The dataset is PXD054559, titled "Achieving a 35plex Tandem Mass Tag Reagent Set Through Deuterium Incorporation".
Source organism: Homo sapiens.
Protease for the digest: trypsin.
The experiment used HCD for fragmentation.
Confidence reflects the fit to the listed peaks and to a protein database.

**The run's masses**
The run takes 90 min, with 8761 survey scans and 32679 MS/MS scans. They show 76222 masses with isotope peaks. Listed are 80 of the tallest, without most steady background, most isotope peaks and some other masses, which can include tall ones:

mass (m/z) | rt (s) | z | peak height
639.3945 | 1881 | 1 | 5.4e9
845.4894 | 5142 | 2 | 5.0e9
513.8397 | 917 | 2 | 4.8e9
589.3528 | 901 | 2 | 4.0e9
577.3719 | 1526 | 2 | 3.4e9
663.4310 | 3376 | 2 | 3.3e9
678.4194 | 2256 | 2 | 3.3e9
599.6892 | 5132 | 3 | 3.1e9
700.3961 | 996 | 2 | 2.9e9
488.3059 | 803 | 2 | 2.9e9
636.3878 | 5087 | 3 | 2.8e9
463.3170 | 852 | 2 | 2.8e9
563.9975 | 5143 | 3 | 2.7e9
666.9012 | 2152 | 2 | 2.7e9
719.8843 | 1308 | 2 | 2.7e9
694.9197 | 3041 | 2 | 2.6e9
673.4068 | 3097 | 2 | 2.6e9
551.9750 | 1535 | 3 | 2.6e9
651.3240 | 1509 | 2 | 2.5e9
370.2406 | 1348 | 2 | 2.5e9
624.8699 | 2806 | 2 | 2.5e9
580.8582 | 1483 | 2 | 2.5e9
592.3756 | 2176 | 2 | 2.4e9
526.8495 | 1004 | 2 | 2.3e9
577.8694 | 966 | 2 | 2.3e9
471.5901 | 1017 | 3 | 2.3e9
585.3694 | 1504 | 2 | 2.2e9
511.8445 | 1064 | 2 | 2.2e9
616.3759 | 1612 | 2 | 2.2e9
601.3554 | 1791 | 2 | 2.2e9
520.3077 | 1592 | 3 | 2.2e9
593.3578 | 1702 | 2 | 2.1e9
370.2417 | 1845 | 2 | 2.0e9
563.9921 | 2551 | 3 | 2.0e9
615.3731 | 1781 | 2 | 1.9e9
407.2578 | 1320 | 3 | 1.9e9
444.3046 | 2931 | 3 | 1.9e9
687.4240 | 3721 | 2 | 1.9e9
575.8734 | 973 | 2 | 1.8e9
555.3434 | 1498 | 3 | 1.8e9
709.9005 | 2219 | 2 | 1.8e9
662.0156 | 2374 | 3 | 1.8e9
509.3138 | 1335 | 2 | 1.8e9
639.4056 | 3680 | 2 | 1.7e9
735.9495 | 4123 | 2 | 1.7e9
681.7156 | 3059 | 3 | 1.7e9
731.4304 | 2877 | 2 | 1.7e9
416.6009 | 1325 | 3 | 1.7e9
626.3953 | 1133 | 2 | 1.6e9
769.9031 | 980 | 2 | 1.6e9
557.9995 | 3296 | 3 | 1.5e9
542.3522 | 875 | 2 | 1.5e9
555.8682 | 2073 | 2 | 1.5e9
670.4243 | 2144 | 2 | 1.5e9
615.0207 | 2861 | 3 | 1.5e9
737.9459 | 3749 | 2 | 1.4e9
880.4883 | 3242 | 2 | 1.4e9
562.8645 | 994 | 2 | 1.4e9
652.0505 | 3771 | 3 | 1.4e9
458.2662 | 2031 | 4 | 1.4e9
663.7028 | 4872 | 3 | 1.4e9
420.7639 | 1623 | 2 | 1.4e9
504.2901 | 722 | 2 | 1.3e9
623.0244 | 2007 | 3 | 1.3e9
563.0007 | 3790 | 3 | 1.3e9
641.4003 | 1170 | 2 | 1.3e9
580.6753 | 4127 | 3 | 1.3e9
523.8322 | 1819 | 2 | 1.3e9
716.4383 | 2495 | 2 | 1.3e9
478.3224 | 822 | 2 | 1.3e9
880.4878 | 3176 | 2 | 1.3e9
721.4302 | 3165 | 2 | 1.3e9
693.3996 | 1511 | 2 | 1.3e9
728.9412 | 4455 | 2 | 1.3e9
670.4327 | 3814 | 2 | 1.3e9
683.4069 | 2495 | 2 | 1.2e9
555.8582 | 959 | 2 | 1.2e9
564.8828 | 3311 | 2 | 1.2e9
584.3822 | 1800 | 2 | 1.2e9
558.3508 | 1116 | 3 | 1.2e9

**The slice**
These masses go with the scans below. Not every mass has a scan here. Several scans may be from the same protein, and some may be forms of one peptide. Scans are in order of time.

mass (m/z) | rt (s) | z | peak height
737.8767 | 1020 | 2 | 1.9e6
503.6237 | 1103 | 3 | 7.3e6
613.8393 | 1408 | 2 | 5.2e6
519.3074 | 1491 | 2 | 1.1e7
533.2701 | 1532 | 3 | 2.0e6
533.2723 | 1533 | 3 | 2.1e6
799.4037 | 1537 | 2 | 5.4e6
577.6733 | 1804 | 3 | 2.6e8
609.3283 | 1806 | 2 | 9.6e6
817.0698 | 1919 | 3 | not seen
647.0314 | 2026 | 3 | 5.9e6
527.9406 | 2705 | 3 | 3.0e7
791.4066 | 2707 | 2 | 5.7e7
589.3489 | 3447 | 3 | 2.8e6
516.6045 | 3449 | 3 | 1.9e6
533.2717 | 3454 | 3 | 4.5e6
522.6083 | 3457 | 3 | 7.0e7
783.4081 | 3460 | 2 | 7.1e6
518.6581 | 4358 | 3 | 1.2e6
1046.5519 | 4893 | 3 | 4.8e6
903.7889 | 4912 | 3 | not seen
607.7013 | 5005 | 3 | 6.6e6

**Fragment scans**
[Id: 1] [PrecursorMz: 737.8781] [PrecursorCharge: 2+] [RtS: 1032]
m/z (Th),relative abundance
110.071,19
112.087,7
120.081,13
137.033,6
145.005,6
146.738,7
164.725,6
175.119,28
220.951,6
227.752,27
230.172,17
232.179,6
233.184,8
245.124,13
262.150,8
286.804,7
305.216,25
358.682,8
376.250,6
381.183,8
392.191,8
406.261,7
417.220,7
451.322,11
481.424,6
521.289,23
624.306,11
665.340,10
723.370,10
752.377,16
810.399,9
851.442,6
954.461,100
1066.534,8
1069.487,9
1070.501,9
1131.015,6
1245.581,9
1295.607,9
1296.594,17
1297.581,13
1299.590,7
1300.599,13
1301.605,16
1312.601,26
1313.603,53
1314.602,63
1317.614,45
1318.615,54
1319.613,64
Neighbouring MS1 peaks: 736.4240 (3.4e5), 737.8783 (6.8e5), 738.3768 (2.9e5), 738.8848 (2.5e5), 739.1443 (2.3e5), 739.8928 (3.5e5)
Peptide matches: {"(+304.21)-TDGSSVGGTFSR": "near certain"}
Peak assignments: 112.087: immonium R-17, 120.081: immonium F, 175.119: y1, 245.124: y2-17, 262.150: y2, 305.216: intact tag, 392.191: y3-17, 406.261: b1, 521.289: b2, 624.306: y6, 665.340: b4, 723.370: y7, 752.377: b5, 810.399: y8, 851.442: b6, 954.461: y10, 1066.534: b9, 1069.487: y11

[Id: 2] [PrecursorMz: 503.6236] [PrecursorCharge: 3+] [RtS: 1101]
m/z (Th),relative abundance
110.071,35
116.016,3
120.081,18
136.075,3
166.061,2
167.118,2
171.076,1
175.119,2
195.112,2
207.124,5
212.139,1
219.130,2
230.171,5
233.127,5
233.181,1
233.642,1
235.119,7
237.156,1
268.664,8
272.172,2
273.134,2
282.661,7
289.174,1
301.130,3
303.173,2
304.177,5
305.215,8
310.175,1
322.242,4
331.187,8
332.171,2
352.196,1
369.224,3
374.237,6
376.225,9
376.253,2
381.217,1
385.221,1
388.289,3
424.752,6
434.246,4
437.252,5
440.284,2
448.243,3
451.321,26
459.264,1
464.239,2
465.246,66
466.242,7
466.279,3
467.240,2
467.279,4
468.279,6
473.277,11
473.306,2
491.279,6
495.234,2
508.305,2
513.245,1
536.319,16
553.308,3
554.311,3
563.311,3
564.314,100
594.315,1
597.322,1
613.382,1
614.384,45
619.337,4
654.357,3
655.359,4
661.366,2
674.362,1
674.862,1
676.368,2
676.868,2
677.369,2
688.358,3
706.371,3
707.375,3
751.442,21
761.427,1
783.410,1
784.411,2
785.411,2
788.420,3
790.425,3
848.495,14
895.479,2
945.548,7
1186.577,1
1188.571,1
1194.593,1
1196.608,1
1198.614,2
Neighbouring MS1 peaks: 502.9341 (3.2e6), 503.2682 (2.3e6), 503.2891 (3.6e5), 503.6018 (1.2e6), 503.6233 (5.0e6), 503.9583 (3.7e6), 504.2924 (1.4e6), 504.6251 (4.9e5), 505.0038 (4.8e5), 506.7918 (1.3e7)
Peptide matches: {"(+304.21)-C(+57.02)VPPHYK(+304.21)": "near certain"}
Peak assignments: 110.071: immonium H, 136.075: immonium Y, 167.118: internal-PP-28, 195.112: internal-PP, 207.124: internal-PH-28, 235.119: internal-PH, 273.134: internal-HY-28, 301.130: internal-HY, 305.215: intact tag, 332.171: internal-PPH, 376.225: y3(2+), 424.752: y4(2+), 437.252: a1, 448.243: b5(2+), 451.321: y1, 465.246: b1, 473.277: y5(2+), 495.234: internal-PPHY, 536.319: a2, 564.314: b2, 614.384: y2, 661.366: b3, 751.442: y3, 848.495: y4, 895.479: b5, 945.548: y5

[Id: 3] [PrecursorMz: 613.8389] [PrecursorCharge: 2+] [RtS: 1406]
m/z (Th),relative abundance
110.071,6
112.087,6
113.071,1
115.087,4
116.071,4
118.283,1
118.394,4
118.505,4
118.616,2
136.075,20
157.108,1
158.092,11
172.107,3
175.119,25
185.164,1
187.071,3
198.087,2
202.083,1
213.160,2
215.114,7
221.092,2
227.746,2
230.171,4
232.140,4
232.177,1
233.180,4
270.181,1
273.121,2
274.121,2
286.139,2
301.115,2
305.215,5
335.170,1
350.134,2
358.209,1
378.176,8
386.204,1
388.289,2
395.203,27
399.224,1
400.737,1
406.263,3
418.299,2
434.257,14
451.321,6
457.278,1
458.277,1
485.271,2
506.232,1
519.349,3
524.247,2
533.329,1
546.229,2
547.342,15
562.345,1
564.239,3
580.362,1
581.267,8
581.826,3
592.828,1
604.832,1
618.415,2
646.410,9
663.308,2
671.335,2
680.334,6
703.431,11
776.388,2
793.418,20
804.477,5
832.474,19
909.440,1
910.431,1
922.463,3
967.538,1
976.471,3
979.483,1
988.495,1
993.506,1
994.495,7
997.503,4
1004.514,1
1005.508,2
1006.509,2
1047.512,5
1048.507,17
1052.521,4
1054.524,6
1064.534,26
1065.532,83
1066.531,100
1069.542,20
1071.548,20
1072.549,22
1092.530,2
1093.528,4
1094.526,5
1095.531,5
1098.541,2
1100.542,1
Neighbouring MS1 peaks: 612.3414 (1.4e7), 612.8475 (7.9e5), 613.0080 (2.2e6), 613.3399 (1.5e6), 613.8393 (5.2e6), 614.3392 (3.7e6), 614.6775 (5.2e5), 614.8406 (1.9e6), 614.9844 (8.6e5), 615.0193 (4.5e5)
Peptide matches: {"(+304.21)-ELVGEYGR": "near certain"}
Peak assignments: 112.087: immonium R-17, 136.075: immonium Y, 157.108: y1-18, 158.092: y1-17, 175.119: y1, 215.114: y2-17, 232.140: y2, 270.181: internal-LVG, 286.139: internal-VGE, 305.215: intact tag, 350.134: internal-GEY, 378.176: y3-17, 395.203: y3, 399.224: internal-LVGE, 406.263: a1, 434.257: b1, 506.232: y4-18, 519.349: a2, 524.247: y4, 547.342: b2, 564.239: y5-17, 581.267: y5, 604.832: prec-18(2+), 618.415: a3, 646.410: b3, 663.308: y6-17, 680.334: y6, 703.431: b4, 776.388: y7-17, 793.418: y7, 804.477: a5, 832.474: b5

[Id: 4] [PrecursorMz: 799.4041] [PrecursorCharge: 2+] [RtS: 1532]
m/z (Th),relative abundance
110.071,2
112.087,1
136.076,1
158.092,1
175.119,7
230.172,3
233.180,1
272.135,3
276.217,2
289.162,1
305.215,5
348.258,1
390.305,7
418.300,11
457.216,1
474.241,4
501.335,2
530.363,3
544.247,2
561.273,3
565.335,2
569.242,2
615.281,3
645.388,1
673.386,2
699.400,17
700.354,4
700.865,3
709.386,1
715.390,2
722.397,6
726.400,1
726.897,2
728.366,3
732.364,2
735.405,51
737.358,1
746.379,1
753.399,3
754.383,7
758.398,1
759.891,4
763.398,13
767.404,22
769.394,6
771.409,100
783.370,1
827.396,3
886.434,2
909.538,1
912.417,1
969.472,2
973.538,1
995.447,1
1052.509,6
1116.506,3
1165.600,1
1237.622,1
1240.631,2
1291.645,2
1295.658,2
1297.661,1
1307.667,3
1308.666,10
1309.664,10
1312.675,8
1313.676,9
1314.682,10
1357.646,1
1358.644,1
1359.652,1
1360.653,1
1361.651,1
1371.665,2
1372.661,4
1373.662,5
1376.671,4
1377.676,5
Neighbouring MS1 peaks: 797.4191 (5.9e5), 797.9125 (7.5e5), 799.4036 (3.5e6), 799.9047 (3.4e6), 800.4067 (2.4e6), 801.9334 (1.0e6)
Peptide matches: {"(+304.21)-LM(+15.99)M(+15.99)DPLSGQNR": "near certain"}
Peak assignments: 112.087: immonium R-17, 158.092: y1-17, 175.119: y1, 272.135: y2-17, 289.162: y2, 305.215: intact tag, 390.305: a1, 418.300: b1, 457.216: y4-17, 474.241: y4, 501.335: b2-64, 544.247: y5-17, 561.273: y5, 565.335: b2, 753.399: y7-18, 754.383: y7-17, 763.398: b4-64, 767.404: prec-64(2+), 771.409: y7, 827.396: b4, 886.434: y8, 969.472: y9-64, 973.538: b6-64, 1116.506: y10-64, 1291.645: b9-18

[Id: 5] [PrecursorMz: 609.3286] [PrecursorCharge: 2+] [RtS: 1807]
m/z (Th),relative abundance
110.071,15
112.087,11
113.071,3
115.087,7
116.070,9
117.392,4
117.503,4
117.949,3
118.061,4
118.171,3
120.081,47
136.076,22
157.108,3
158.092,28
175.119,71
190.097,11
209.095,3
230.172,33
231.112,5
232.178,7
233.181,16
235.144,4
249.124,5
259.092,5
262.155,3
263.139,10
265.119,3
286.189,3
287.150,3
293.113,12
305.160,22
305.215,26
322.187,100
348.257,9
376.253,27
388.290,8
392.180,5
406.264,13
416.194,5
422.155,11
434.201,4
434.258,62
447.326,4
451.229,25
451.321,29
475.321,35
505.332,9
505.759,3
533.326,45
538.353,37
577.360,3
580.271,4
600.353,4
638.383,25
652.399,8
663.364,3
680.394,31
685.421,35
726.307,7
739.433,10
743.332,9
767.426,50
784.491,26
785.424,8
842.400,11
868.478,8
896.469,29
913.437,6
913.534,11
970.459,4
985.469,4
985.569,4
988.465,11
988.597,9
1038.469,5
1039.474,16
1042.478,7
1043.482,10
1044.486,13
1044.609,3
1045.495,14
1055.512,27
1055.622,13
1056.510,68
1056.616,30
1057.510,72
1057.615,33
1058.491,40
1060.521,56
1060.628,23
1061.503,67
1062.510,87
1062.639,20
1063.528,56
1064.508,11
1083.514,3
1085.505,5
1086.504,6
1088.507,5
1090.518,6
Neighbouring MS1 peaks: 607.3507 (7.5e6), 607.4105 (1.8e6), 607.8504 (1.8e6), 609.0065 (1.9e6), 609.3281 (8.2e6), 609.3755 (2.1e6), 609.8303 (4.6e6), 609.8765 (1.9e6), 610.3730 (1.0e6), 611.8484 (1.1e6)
Peptide matches: {"(+304.21)-AVYEEFR": "near certain"}
Peak assignments: 112.087: immonium R-17, 120.081: immonium F, 136.076: immonium Y, 157.108: y1-18, 158.092: y1-17, 175.119: y1, 305.160: y2-17, 305.215: intact tag, 322.187: y2, 348.257: a1, 376.253: b1, 392.180: internal-VYE, 422.155: internal-YEE, 434.201: y3-17, 447.326: a2, 451.229: y3, 475.321: b2, 580.271: y4, 638.383: b3, 726.307: y5-17, 739.433: a4, 743.332: y5, 767.426: b4, 842.400: y6, 868.478: a5, 896.469: b5

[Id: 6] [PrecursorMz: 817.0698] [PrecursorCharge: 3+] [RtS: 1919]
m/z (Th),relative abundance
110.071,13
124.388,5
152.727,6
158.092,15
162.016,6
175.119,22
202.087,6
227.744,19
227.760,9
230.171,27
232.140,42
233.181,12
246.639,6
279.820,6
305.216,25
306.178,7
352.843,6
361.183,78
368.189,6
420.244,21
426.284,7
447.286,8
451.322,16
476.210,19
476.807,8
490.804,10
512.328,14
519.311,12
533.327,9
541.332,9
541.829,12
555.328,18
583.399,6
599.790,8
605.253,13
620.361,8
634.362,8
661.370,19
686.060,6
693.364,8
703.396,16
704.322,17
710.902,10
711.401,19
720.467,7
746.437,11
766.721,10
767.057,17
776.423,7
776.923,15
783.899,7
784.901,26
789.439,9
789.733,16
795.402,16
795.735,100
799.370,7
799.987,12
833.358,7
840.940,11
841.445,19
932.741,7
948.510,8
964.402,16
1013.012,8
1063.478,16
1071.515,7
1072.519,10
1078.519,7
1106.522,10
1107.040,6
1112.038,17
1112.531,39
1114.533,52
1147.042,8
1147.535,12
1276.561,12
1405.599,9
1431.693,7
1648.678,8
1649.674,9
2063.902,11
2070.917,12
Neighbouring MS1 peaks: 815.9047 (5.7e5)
Peptide matches: {"(+304.21)-K(+304.21)NEEM(+15.99)EVMEVEDEGR at M+1": "near certain"}
Peak assignments: 158.092: y1-17, 175.119: y1, 232.140: y2, 305.216: intact tag, 361.183: y3, 426.284: b2(2+), 476.210: y4, 490.804: b3(2+), 555.328: b4(2+), 605.253: y5, 693.364: b6(2+), 704.322: y6, 795.402: prec-64(3+), 795.735: prec-64(3+)+i, 833.358: y7, 964.402: y8, 1063.478: y9

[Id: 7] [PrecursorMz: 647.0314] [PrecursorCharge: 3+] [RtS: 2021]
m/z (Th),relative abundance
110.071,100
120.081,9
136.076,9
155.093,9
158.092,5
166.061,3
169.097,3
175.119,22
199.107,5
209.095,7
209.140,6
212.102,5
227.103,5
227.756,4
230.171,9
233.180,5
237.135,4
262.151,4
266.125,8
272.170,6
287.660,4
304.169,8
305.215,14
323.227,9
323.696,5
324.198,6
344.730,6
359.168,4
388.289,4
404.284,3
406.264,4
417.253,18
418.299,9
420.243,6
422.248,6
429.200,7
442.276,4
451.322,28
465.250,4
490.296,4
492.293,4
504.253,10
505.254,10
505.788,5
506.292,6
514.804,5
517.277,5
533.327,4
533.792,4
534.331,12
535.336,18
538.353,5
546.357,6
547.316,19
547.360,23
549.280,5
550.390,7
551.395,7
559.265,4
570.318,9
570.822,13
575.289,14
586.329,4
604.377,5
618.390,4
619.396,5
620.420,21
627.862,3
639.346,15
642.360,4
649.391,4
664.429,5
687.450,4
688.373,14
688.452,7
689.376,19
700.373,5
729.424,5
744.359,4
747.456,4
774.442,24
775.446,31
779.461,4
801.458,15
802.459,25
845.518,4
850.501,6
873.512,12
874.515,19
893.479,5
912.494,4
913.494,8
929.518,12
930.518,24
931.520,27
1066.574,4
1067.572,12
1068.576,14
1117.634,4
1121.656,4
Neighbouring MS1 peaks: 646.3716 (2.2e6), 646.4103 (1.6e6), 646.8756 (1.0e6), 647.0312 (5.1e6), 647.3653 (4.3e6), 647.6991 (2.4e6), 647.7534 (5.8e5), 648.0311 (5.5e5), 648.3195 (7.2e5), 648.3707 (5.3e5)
Peptide matches: {"(+304.21)-GGAGVQVHQLLAGSGGAR": "near certain"}
Peak assignments: 110.071: immonium H, 158.092: y1-17, 175.119: y1, 305.215: intact tag, 490.296: b3, 492.293: internal-HQLL, 504.253: y6, 505.788: b8(2+), 533.792: y11(2+), 547.316: b4, 575.289: y7, 688.373: y8, 774.442: b6, 801.458: y9, 845.518: a7, 873.512: b7, 912.494: y10-17, 929.518: y10, 1066.574: y11

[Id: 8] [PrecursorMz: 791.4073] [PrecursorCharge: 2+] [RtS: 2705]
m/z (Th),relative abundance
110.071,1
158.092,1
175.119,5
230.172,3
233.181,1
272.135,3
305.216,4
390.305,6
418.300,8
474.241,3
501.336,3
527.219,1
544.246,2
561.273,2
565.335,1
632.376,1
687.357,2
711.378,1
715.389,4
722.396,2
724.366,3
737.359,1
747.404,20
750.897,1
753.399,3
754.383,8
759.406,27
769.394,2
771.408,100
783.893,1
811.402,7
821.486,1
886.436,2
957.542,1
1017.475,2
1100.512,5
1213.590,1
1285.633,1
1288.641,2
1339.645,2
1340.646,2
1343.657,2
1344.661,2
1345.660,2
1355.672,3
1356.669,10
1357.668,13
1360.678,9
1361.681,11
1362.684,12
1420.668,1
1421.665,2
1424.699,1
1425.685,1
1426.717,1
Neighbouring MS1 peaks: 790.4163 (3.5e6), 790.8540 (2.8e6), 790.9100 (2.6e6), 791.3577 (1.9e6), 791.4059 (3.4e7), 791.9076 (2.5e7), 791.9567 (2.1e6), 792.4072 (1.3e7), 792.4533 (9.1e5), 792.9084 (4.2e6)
Against scan 4, this peptide measures about 15.99 Da lighter. Shared peaks include scan 4's b1, b2, y1, y4, y5, y7 and y8. Shifted by that mass: that scan's b4 to 811.402.
Peptide matches: {"(+304.21)-LM(+15.99)MDPLSGQNR": "near certain"}
Peak assignments: 158.092: y1-17, 175.119: y1, 272.135: y2-17, 305.216: intact tag, 390.305: a1, 418.300: b1, 474.241: y4, 501.336: b2-64, 544.246: y5-17, 561.273: y5, 565.335: b2, 632.376: b3-64, 747.404: b4-64, 753.399: y7-18, 754.383: y7-17, 759.406: prec-64(2+), 771.408: y7, 811.402: b4, 886.436: y8, 957.542: b6-64, 1017.475: y9, 1100.512: y10-64

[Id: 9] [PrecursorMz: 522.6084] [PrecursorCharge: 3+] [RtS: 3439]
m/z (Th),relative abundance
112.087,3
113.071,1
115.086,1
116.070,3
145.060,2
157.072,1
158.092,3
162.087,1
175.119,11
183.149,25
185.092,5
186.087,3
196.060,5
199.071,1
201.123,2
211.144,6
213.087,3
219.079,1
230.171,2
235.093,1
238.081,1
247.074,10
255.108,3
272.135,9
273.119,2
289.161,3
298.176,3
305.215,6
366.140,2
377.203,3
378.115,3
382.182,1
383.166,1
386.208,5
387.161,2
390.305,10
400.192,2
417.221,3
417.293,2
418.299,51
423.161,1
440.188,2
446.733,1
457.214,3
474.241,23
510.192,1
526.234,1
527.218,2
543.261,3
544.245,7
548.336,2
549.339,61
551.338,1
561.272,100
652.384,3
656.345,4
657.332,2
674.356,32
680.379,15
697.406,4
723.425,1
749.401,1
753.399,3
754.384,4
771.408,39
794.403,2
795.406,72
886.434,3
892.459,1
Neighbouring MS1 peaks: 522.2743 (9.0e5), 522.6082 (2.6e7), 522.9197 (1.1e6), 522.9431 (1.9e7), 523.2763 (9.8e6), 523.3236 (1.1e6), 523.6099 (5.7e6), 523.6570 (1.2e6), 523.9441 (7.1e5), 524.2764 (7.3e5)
Compared with scan 8, this peptide measures about 16.00 Da lighter. Recurring here: scan 8's b1, y1, y4, y5, y7 and y8. Moved by the same mass: scan 8's b2 to 549.339, b4 to 795.406.
Peptide matches: {"(+304.21)-LMMDPLSGQNR": "near certain"}
Peak assignments: 112.087: immonium R-17, 145.060: internal-SG, 158.092: y1-17, 175.119: y1, 183.149: internal-PL-28, 185.092: internal-DP-28, 186.087: internal-GQ, 201.123: internal-LS, 211.144: internal-PL, 213.087: internal-DP, 219.079: internal-MD-28, 247.074: internal-MD, 255.108: internal-SGQ-18, 272.135: y2-17, 273.119: internal-SGQ, 289.161: y2, 298.176: internal-PLS, 305.215: intact tag, 377.203: y7-18(2+), 378.115: internal-MMD, 386.208: y7(2+), 387.161: internal-SGQN, 390.305: a1, 400.192: y3-17, 417.221: y3, 418.299: b1, 457.214: y4-17, 474.241: y4, 543.261: y5-18, 544.245: y5-17, 549.339: b2, 561.272: y5, 652.384: a3, 656.345: y6-18, 657.332: y6-17, 674.356: y6, 680.379: b3, 753.399: y7-18, 754.384: y7-17, 771.408: y7, 795.406: b4, 886.434: y8, 892.459: b5

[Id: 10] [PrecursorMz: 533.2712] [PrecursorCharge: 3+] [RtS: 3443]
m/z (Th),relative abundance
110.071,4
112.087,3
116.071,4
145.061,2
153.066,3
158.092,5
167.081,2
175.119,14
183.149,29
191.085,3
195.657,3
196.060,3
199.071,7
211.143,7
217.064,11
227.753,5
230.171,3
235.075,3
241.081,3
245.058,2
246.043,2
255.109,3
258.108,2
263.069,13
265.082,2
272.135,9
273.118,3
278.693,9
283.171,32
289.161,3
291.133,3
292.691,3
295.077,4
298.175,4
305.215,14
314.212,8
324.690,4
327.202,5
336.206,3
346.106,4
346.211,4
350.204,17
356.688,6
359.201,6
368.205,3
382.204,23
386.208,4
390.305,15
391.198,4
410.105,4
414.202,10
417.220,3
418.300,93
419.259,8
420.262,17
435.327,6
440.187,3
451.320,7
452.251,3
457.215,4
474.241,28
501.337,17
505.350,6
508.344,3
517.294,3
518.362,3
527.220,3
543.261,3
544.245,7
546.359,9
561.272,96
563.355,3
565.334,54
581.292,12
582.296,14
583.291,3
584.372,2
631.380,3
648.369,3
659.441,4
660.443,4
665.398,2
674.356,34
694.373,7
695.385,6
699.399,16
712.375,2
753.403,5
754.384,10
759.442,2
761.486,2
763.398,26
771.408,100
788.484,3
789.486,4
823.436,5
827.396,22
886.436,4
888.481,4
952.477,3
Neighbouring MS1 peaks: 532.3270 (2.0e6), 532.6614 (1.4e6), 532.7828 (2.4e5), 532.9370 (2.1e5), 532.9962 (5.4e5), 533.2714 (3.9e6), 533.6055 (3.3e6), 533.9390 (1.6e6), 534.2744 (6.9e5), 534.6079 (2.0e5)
Same neutral mass as scan 4, at another charge, but 32 min later. Recurring here: scan 4's b2, b4, y1, y2, y4, y5, y7 and y8.
Peptide matches: {"(+304.21)-LM(+15.99)M(+15.99)DPLSGQNR": "near certain"}
Peak assignments: 112.087: immonium R-17, 145.061: internal-SG, 158.092: y1-17, 175.119: y1, 183.149: internal-PL-28, 211.143: internal-PL, 235.075: internal-M(+15.99)D-28, 255.109: internal-SGQ-18, 263.069: internal-M(+15.99)D, 272.135: y2-17, 273.118: internal-SGQ, 289.161: y2, 295.077: internal-M(+15.99)M(+15.99), 298.175: internal-PLS, 305.215: intact tag, 386.208: y7(2+), 390.305: a1, 410.105: internal-M(+15.99)M(+15.99)D, 417.220: y3, 418.300: b1, 457.215: y4-17, 474.241: y4, 501.337: b2-64, 543.261: y5-18, 544.245: y5-17, 561.272: y5, 565.334: b2, 648.369: b3-64, 674.356: y6, 712.375: b3, 753.403: y7-18, 754.384: y7-17, 763.398: b4-64, 771.408: y7, 827.396: b4, 886.436: y8

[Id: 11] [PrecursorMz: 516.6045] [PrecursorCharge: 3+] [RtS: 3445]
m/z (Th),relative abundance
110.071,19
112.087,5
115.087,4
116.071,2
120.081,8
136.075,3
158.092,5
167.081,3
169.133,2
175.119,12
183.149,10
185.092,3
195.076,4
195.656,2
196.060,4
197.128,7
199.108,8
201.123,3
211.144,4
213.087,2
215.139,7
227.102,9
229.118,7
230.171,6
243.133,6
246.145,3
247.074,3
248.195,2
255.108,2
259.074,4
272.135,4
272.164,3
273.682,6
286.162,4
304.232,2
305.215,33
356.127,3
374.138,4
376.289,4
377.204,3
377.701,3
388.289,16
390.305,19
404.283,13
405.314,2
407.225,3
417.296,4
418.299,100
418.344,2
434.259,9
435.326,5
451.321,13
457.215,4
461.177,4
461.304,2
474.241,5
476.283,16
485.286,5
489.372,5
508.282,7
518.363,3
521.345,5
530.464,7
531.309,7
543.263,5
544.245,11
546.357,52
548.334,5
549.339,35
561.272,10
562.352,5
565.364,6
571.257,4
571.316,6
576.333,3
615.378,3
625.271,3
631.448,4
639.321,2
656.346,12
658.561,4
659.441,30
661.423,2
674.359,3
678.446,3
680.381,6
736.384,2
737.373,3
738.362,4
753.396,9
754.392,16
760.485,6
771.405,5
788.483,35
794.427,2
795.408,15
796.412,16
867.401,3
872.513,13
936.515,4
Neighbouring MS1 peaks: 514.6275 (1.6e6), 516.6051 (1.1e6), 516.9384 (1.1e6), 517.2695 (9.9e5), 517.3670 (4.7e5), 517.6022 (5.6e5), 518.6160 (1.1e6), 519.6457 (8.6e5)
Peptide matches: unidentified

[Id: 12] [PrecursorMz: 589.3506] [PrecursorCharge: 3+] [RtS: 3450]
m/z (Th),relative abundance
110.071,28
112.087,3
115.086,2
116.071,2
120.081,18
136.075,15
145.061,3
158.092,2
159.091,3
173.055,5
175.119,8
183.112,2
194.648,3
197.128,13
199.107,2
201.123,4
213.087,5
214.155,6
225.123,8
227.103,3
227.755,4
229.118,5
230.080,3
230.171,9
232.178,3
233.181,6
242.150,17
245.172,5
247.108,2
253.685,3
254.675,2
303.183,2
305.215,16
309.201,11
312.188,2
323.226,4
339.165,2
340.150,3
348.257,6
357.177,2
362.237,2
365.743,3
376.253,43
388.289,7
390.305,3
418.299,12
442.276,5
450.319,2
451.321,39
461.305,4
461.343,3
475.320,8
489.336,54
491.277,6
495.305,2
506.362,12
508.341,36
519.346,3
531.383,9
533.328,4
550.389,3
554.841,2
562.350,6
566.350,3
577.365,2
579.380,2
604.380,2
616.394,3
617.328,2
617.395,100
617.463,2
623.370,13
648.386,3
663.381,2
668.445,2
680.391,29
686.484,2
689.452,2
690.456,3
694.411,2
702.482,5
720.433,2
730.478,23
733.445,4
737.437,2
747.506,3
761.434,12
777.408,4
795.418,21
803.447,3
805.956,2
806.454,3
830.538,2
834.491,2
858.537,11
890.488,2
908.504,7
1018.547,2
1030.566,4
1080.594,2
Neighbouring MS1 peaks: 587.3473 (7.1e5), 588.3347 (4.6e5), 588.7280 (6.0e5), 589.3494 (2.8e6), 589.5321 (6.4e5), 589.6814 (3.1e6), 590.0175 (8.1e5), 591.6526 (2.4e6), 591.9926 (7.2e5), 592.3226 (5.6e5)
Peptide matches: {"(+304.21)-ALQLQLDGN(+0.98)GK(+304.21)": "near certain"}
Peak assignments: 145.061: internal-DG-28, 173.055: internal-DG, 201.123: internal-LD-28, 214.155: internal-LQ-28, 229.118: internal-LD, 242.150: internal-LQ, 254.675: y2(2+), 305.215: intact tag, 312.188: y3(2+), 348.257: a1, 357.177: internal-QLD, 376.253: b1, 451.321: y1, 461.343: a2, 489.336: b2, 508.341: y2, 617.395: b3, 623.370: y3, 680.391: y4, 702.482: a4, 730.478: b4, 777.408: y5-18, 795.418: y5, 830.538: a5, 858.537: b5, 890.488: y6-18, 908.504: y6, 1018.547: y7-18

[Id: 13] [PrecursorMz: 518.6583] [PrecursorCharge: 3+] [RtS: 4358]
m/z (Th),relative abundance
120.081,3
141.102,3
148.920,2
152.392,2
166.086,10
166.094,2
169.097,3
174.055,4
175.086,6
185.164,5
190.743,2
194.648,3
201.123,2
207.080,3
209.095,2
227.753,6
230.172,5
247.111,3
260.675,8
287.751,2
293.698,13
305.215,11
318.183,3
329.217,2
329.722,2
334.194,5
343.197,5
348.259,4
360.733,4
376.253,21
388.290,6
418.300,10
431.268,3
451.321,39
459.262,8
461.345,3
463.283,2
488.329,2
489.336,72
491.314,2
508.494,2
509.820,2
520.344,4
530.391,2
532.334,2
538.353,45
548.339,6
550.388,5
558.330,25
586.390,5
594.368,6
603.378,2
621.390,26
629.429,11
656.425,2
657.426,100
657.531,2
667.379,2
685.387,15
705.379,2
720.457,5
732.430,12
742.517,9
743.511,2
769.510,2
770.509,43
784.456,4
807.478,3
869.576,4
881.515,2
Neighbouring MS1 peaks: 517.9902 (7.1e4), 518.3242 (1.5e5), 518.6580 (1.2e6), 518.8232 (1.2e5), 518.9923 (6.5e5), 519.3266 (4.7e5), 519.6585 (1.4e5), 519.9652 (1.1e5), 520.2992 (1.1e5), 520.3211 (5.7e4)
Peptide matches: no confident match

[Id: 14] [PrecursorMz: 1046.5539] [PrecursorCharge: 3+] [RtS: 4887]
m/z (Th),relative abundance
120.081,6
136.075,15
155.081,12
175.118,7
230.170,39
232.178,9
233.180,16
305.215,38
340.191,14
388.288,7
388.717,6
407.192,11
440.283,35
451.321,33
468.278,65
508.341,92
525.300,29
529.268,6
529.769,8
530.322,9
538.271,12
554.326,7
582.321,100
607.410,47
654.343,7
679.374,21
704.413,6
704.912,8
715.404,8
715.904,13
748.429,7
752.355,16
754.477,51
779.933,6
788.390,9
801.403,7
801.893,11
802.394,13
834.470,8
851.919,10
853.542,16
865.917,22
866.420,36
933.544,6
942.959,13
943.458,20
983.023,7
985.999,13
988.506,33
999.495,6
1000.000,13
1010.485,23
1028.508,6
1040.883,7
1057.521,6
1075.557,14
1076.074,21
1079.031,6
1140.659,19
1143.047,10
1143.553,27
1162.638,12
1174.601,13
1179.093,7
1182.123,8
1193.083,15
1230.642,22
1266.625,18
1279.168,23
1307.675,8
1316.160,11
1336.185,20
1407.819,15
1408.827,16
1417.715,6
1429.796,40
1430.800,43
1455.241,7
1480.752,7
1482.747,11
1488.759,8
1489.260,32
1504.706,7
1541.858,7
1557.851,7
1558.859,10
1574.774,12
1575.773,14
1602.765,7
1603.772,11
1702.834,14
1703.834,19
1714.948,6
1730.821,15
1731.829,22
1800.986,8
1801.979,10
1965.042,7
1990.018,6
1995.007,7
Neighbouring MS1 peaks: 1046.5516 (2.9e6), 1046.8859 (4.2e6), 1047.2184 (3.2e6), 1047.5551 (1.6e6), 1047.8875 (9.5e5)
Peptide matches: unknown

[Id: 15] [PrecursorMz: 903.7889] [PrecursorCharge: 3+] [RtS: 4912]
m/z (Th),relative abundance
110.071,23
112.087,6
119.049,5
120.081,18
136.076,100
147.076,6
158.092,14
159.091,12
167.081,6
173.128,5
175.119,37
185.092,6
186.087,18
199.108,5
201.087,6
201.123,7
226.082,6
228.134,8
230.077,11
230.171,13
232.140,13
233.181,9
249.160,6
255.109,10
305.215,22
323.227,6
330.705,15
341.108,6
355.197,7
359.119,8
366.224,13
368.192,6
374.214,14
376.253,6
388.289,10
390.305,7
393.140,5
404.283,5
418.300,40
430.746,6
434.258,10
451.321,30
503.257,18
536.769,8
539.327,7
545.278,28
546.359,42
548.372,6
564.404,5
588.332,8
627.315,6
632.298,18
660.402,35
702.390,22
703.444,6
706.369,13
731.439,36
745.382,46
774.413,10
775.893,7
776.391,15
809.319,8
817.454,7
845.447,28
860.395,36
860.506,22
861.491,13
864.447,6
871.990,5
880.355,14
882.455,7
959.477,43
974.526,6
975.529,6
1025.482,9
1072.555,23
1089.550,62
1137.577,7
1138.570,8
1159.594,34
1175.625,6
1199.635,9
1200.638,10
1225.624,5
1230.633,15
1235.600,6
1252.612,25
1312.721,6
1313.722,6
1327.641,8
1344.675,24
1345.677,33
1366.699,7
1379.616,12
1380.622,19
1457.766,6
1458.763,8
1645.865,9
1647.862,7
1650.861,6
Peptide matches: {"(+304.21)-LQNAENDYINASLVDIEEAQR": "very likely"}
Peak assignments: 112.087: immonium R-17, 136.076: immonium Y, 158.092: y1-17, 173.128: internal-SL-28, 175.119: y1, 186.087: internal-NA, 201.087: internal-AE, 201.123: internal-SL, 228.134: internal-IN, 230.077: internal-ND, 305.215: intact tag, 341.108: internal-END-18, 359.119: internal-END, 374.214: y3, 390.305: a1, 393.140: internal-NDY, 418.300: b1, 503.257: y4, 546.359: b2, 632.298: y5, 660.402: b3, 703.444: a4, 731.439: b4, 745.382: y6, 959.477: y8, 974.526: b6, 975.529: b6+i, 1025.482: y18(2+), 1072.555: y9, 1089.550: b7, 1159.594: y10, 1230.633: y11, 1235.600: b8-17, 1252.612: b8, 1327.641: y12-17, 1344.675: y12, 1345.677: y12+i, 1457.766: y13, 1458.763: y13+i

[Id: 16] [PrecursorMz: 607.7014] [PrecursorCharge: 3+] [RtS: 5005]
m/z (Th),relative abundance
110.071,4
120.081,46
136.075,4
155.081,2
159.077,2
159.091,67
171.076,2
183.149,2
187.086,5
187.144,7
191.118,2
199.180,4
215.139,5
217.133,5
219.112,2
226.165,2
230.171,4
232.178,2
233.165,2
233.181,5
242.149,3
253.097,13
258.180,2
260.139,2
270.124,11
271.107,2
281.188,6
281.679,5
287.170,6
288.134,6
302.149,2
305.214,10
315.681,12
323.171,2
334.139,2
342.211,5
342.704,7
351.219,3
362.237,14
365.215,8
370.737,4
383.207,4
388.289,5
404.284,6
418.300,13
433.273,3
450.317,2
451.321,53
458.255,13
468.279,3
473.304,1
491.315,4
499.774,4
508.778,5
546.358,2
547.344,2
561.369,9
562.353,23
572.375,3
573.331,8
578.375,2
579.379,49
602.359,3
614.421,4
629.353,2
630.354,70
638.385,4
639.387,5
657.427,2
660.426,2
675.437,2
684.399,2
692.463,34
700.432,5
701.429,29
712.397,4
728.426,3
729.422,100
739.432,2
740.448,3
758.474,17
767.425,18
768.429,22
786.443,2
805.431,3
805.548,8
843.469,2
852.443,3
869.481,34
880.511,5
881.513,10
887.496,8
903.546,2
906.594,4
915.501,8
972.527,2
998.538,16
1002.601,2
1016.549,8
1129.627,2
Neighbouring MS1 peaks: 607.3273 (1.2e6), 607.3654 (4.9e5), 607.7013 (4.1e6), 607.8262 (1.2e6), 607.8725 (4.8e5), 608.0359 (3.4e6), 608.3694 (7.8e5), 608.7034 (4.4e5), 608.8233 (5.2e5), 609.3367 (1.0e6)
Peptide matches: {"(+304.21)-GPNGVWTLLQK(+304.21)": "near certain"}
Peak assignments: 159.091: immonium W, 187.144: internal-TL-28, 215.139: internal-TL, 226.165: y1(2+), 242.149: internal-LQ, 260.139: internal-WT-28, 270.124: internal-WT-18, 281.679: y2-17(2+), 288.134: internal-WT, 305.214: intact tag, 362.237: b1, 451.321: y1, 561.369: y2-18, 562.353: y2-17, 573.331: b3, 579.379: y2, 602.359: a4, 630.354: b4, 675.437: y3-17, 692.463: y3, 701.429: a5, 712.397: b5-17, 729.422: b5, 805.548: y4, 906.594: y5, 915.501: b6, 998.538: b7-18, 1016.549: b7, 1129.627: b8

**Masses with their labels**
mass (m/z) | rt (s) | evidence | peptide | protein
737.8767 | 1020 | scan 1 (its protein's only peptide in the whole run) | (+304.21)-TDGSSVGGTFSR | LSM11 (rests on one peptide)
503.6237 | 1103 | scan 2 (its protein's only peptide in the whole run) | (+304.21)-C(+57.02)VPPHYK(+304.21) | TIMM10 (rests on one peptide)
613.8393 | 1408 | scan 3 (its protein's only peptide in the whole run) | (+304.21)-ELVGEYGR | PNPLA6 (rests on one peptide)
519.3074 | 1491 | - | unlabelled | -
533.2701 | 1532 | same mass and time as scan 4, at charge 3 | (+304.21)-LM(+15.99)M(+15.99)DPLSGQNR | HNRNPR
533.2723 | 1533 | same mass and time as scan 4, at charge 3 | (+304.21)-LM(+15.99)M(+15.99)DPLSGQNR | HNRNPR
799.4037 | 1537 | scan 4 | (+304.21)-LM(+15.99)M(+15.99)DPLSGQNR | HNRNPR
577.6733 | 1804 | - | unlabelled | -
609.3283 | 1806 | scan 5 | (+304.21)-AVYEEFR | HERC5 (or a close relative)
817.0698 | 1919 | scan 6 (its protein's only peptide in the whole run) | (+304.21)-K(+304.21)NEEM(+15.99)EVMEVEDEGR at M+1 | MFAP1 (rests on one peptide)
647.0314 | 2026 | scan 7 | (+304.21)-GGAGVQVHQLLAGSGGAR | HERC5
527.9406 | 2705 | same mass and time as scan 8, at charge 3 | (+304.21)-LM(+15.99)MDPLSGQNR | HNRNPR
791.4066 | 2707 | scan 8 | (+304.21)-LM(+15.99)MDPLSGQNR | HNRNPR
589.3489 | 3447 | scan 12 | (+304.21)-ALQLQLDGN(+0.98)GK(+304.21) | HPS6
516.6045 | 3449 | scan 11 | unlabelled | -
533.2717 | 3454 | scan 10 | (+304.21)-LM(+15.99)M(+15.99)DPLSGQNR | HNRNPR
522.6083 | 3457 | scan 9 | (+304.21)-LMMDPLSGQNR | HNRNPR
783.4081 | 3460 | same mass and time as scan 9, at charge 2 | (+304.21)-LMMDPLSGQNR | HNRNPR
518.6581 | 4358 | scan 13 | unlabelled | -
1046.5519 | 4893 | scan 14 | unlabelled | -
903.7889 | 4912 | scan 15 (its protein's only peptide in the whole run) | (+304.21)-LQNAENDYINASLVDIEEAQR | PTPN2 (rests on one peptide)
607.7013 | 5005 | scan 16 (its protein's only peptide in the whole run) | (+304.21)-GPNGVWTLLQK(+304.21) | SIRT7 (rests on one peptide)

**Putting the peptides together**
- Scans 5 and 7: 2 peptides of E3 ISG15--protein ligase HERC5 (HERC5, Q9UII4). These scans cover residues 69-86 and 879-885 of its 1024 residues. 1 of the peptides could also come from a close relative.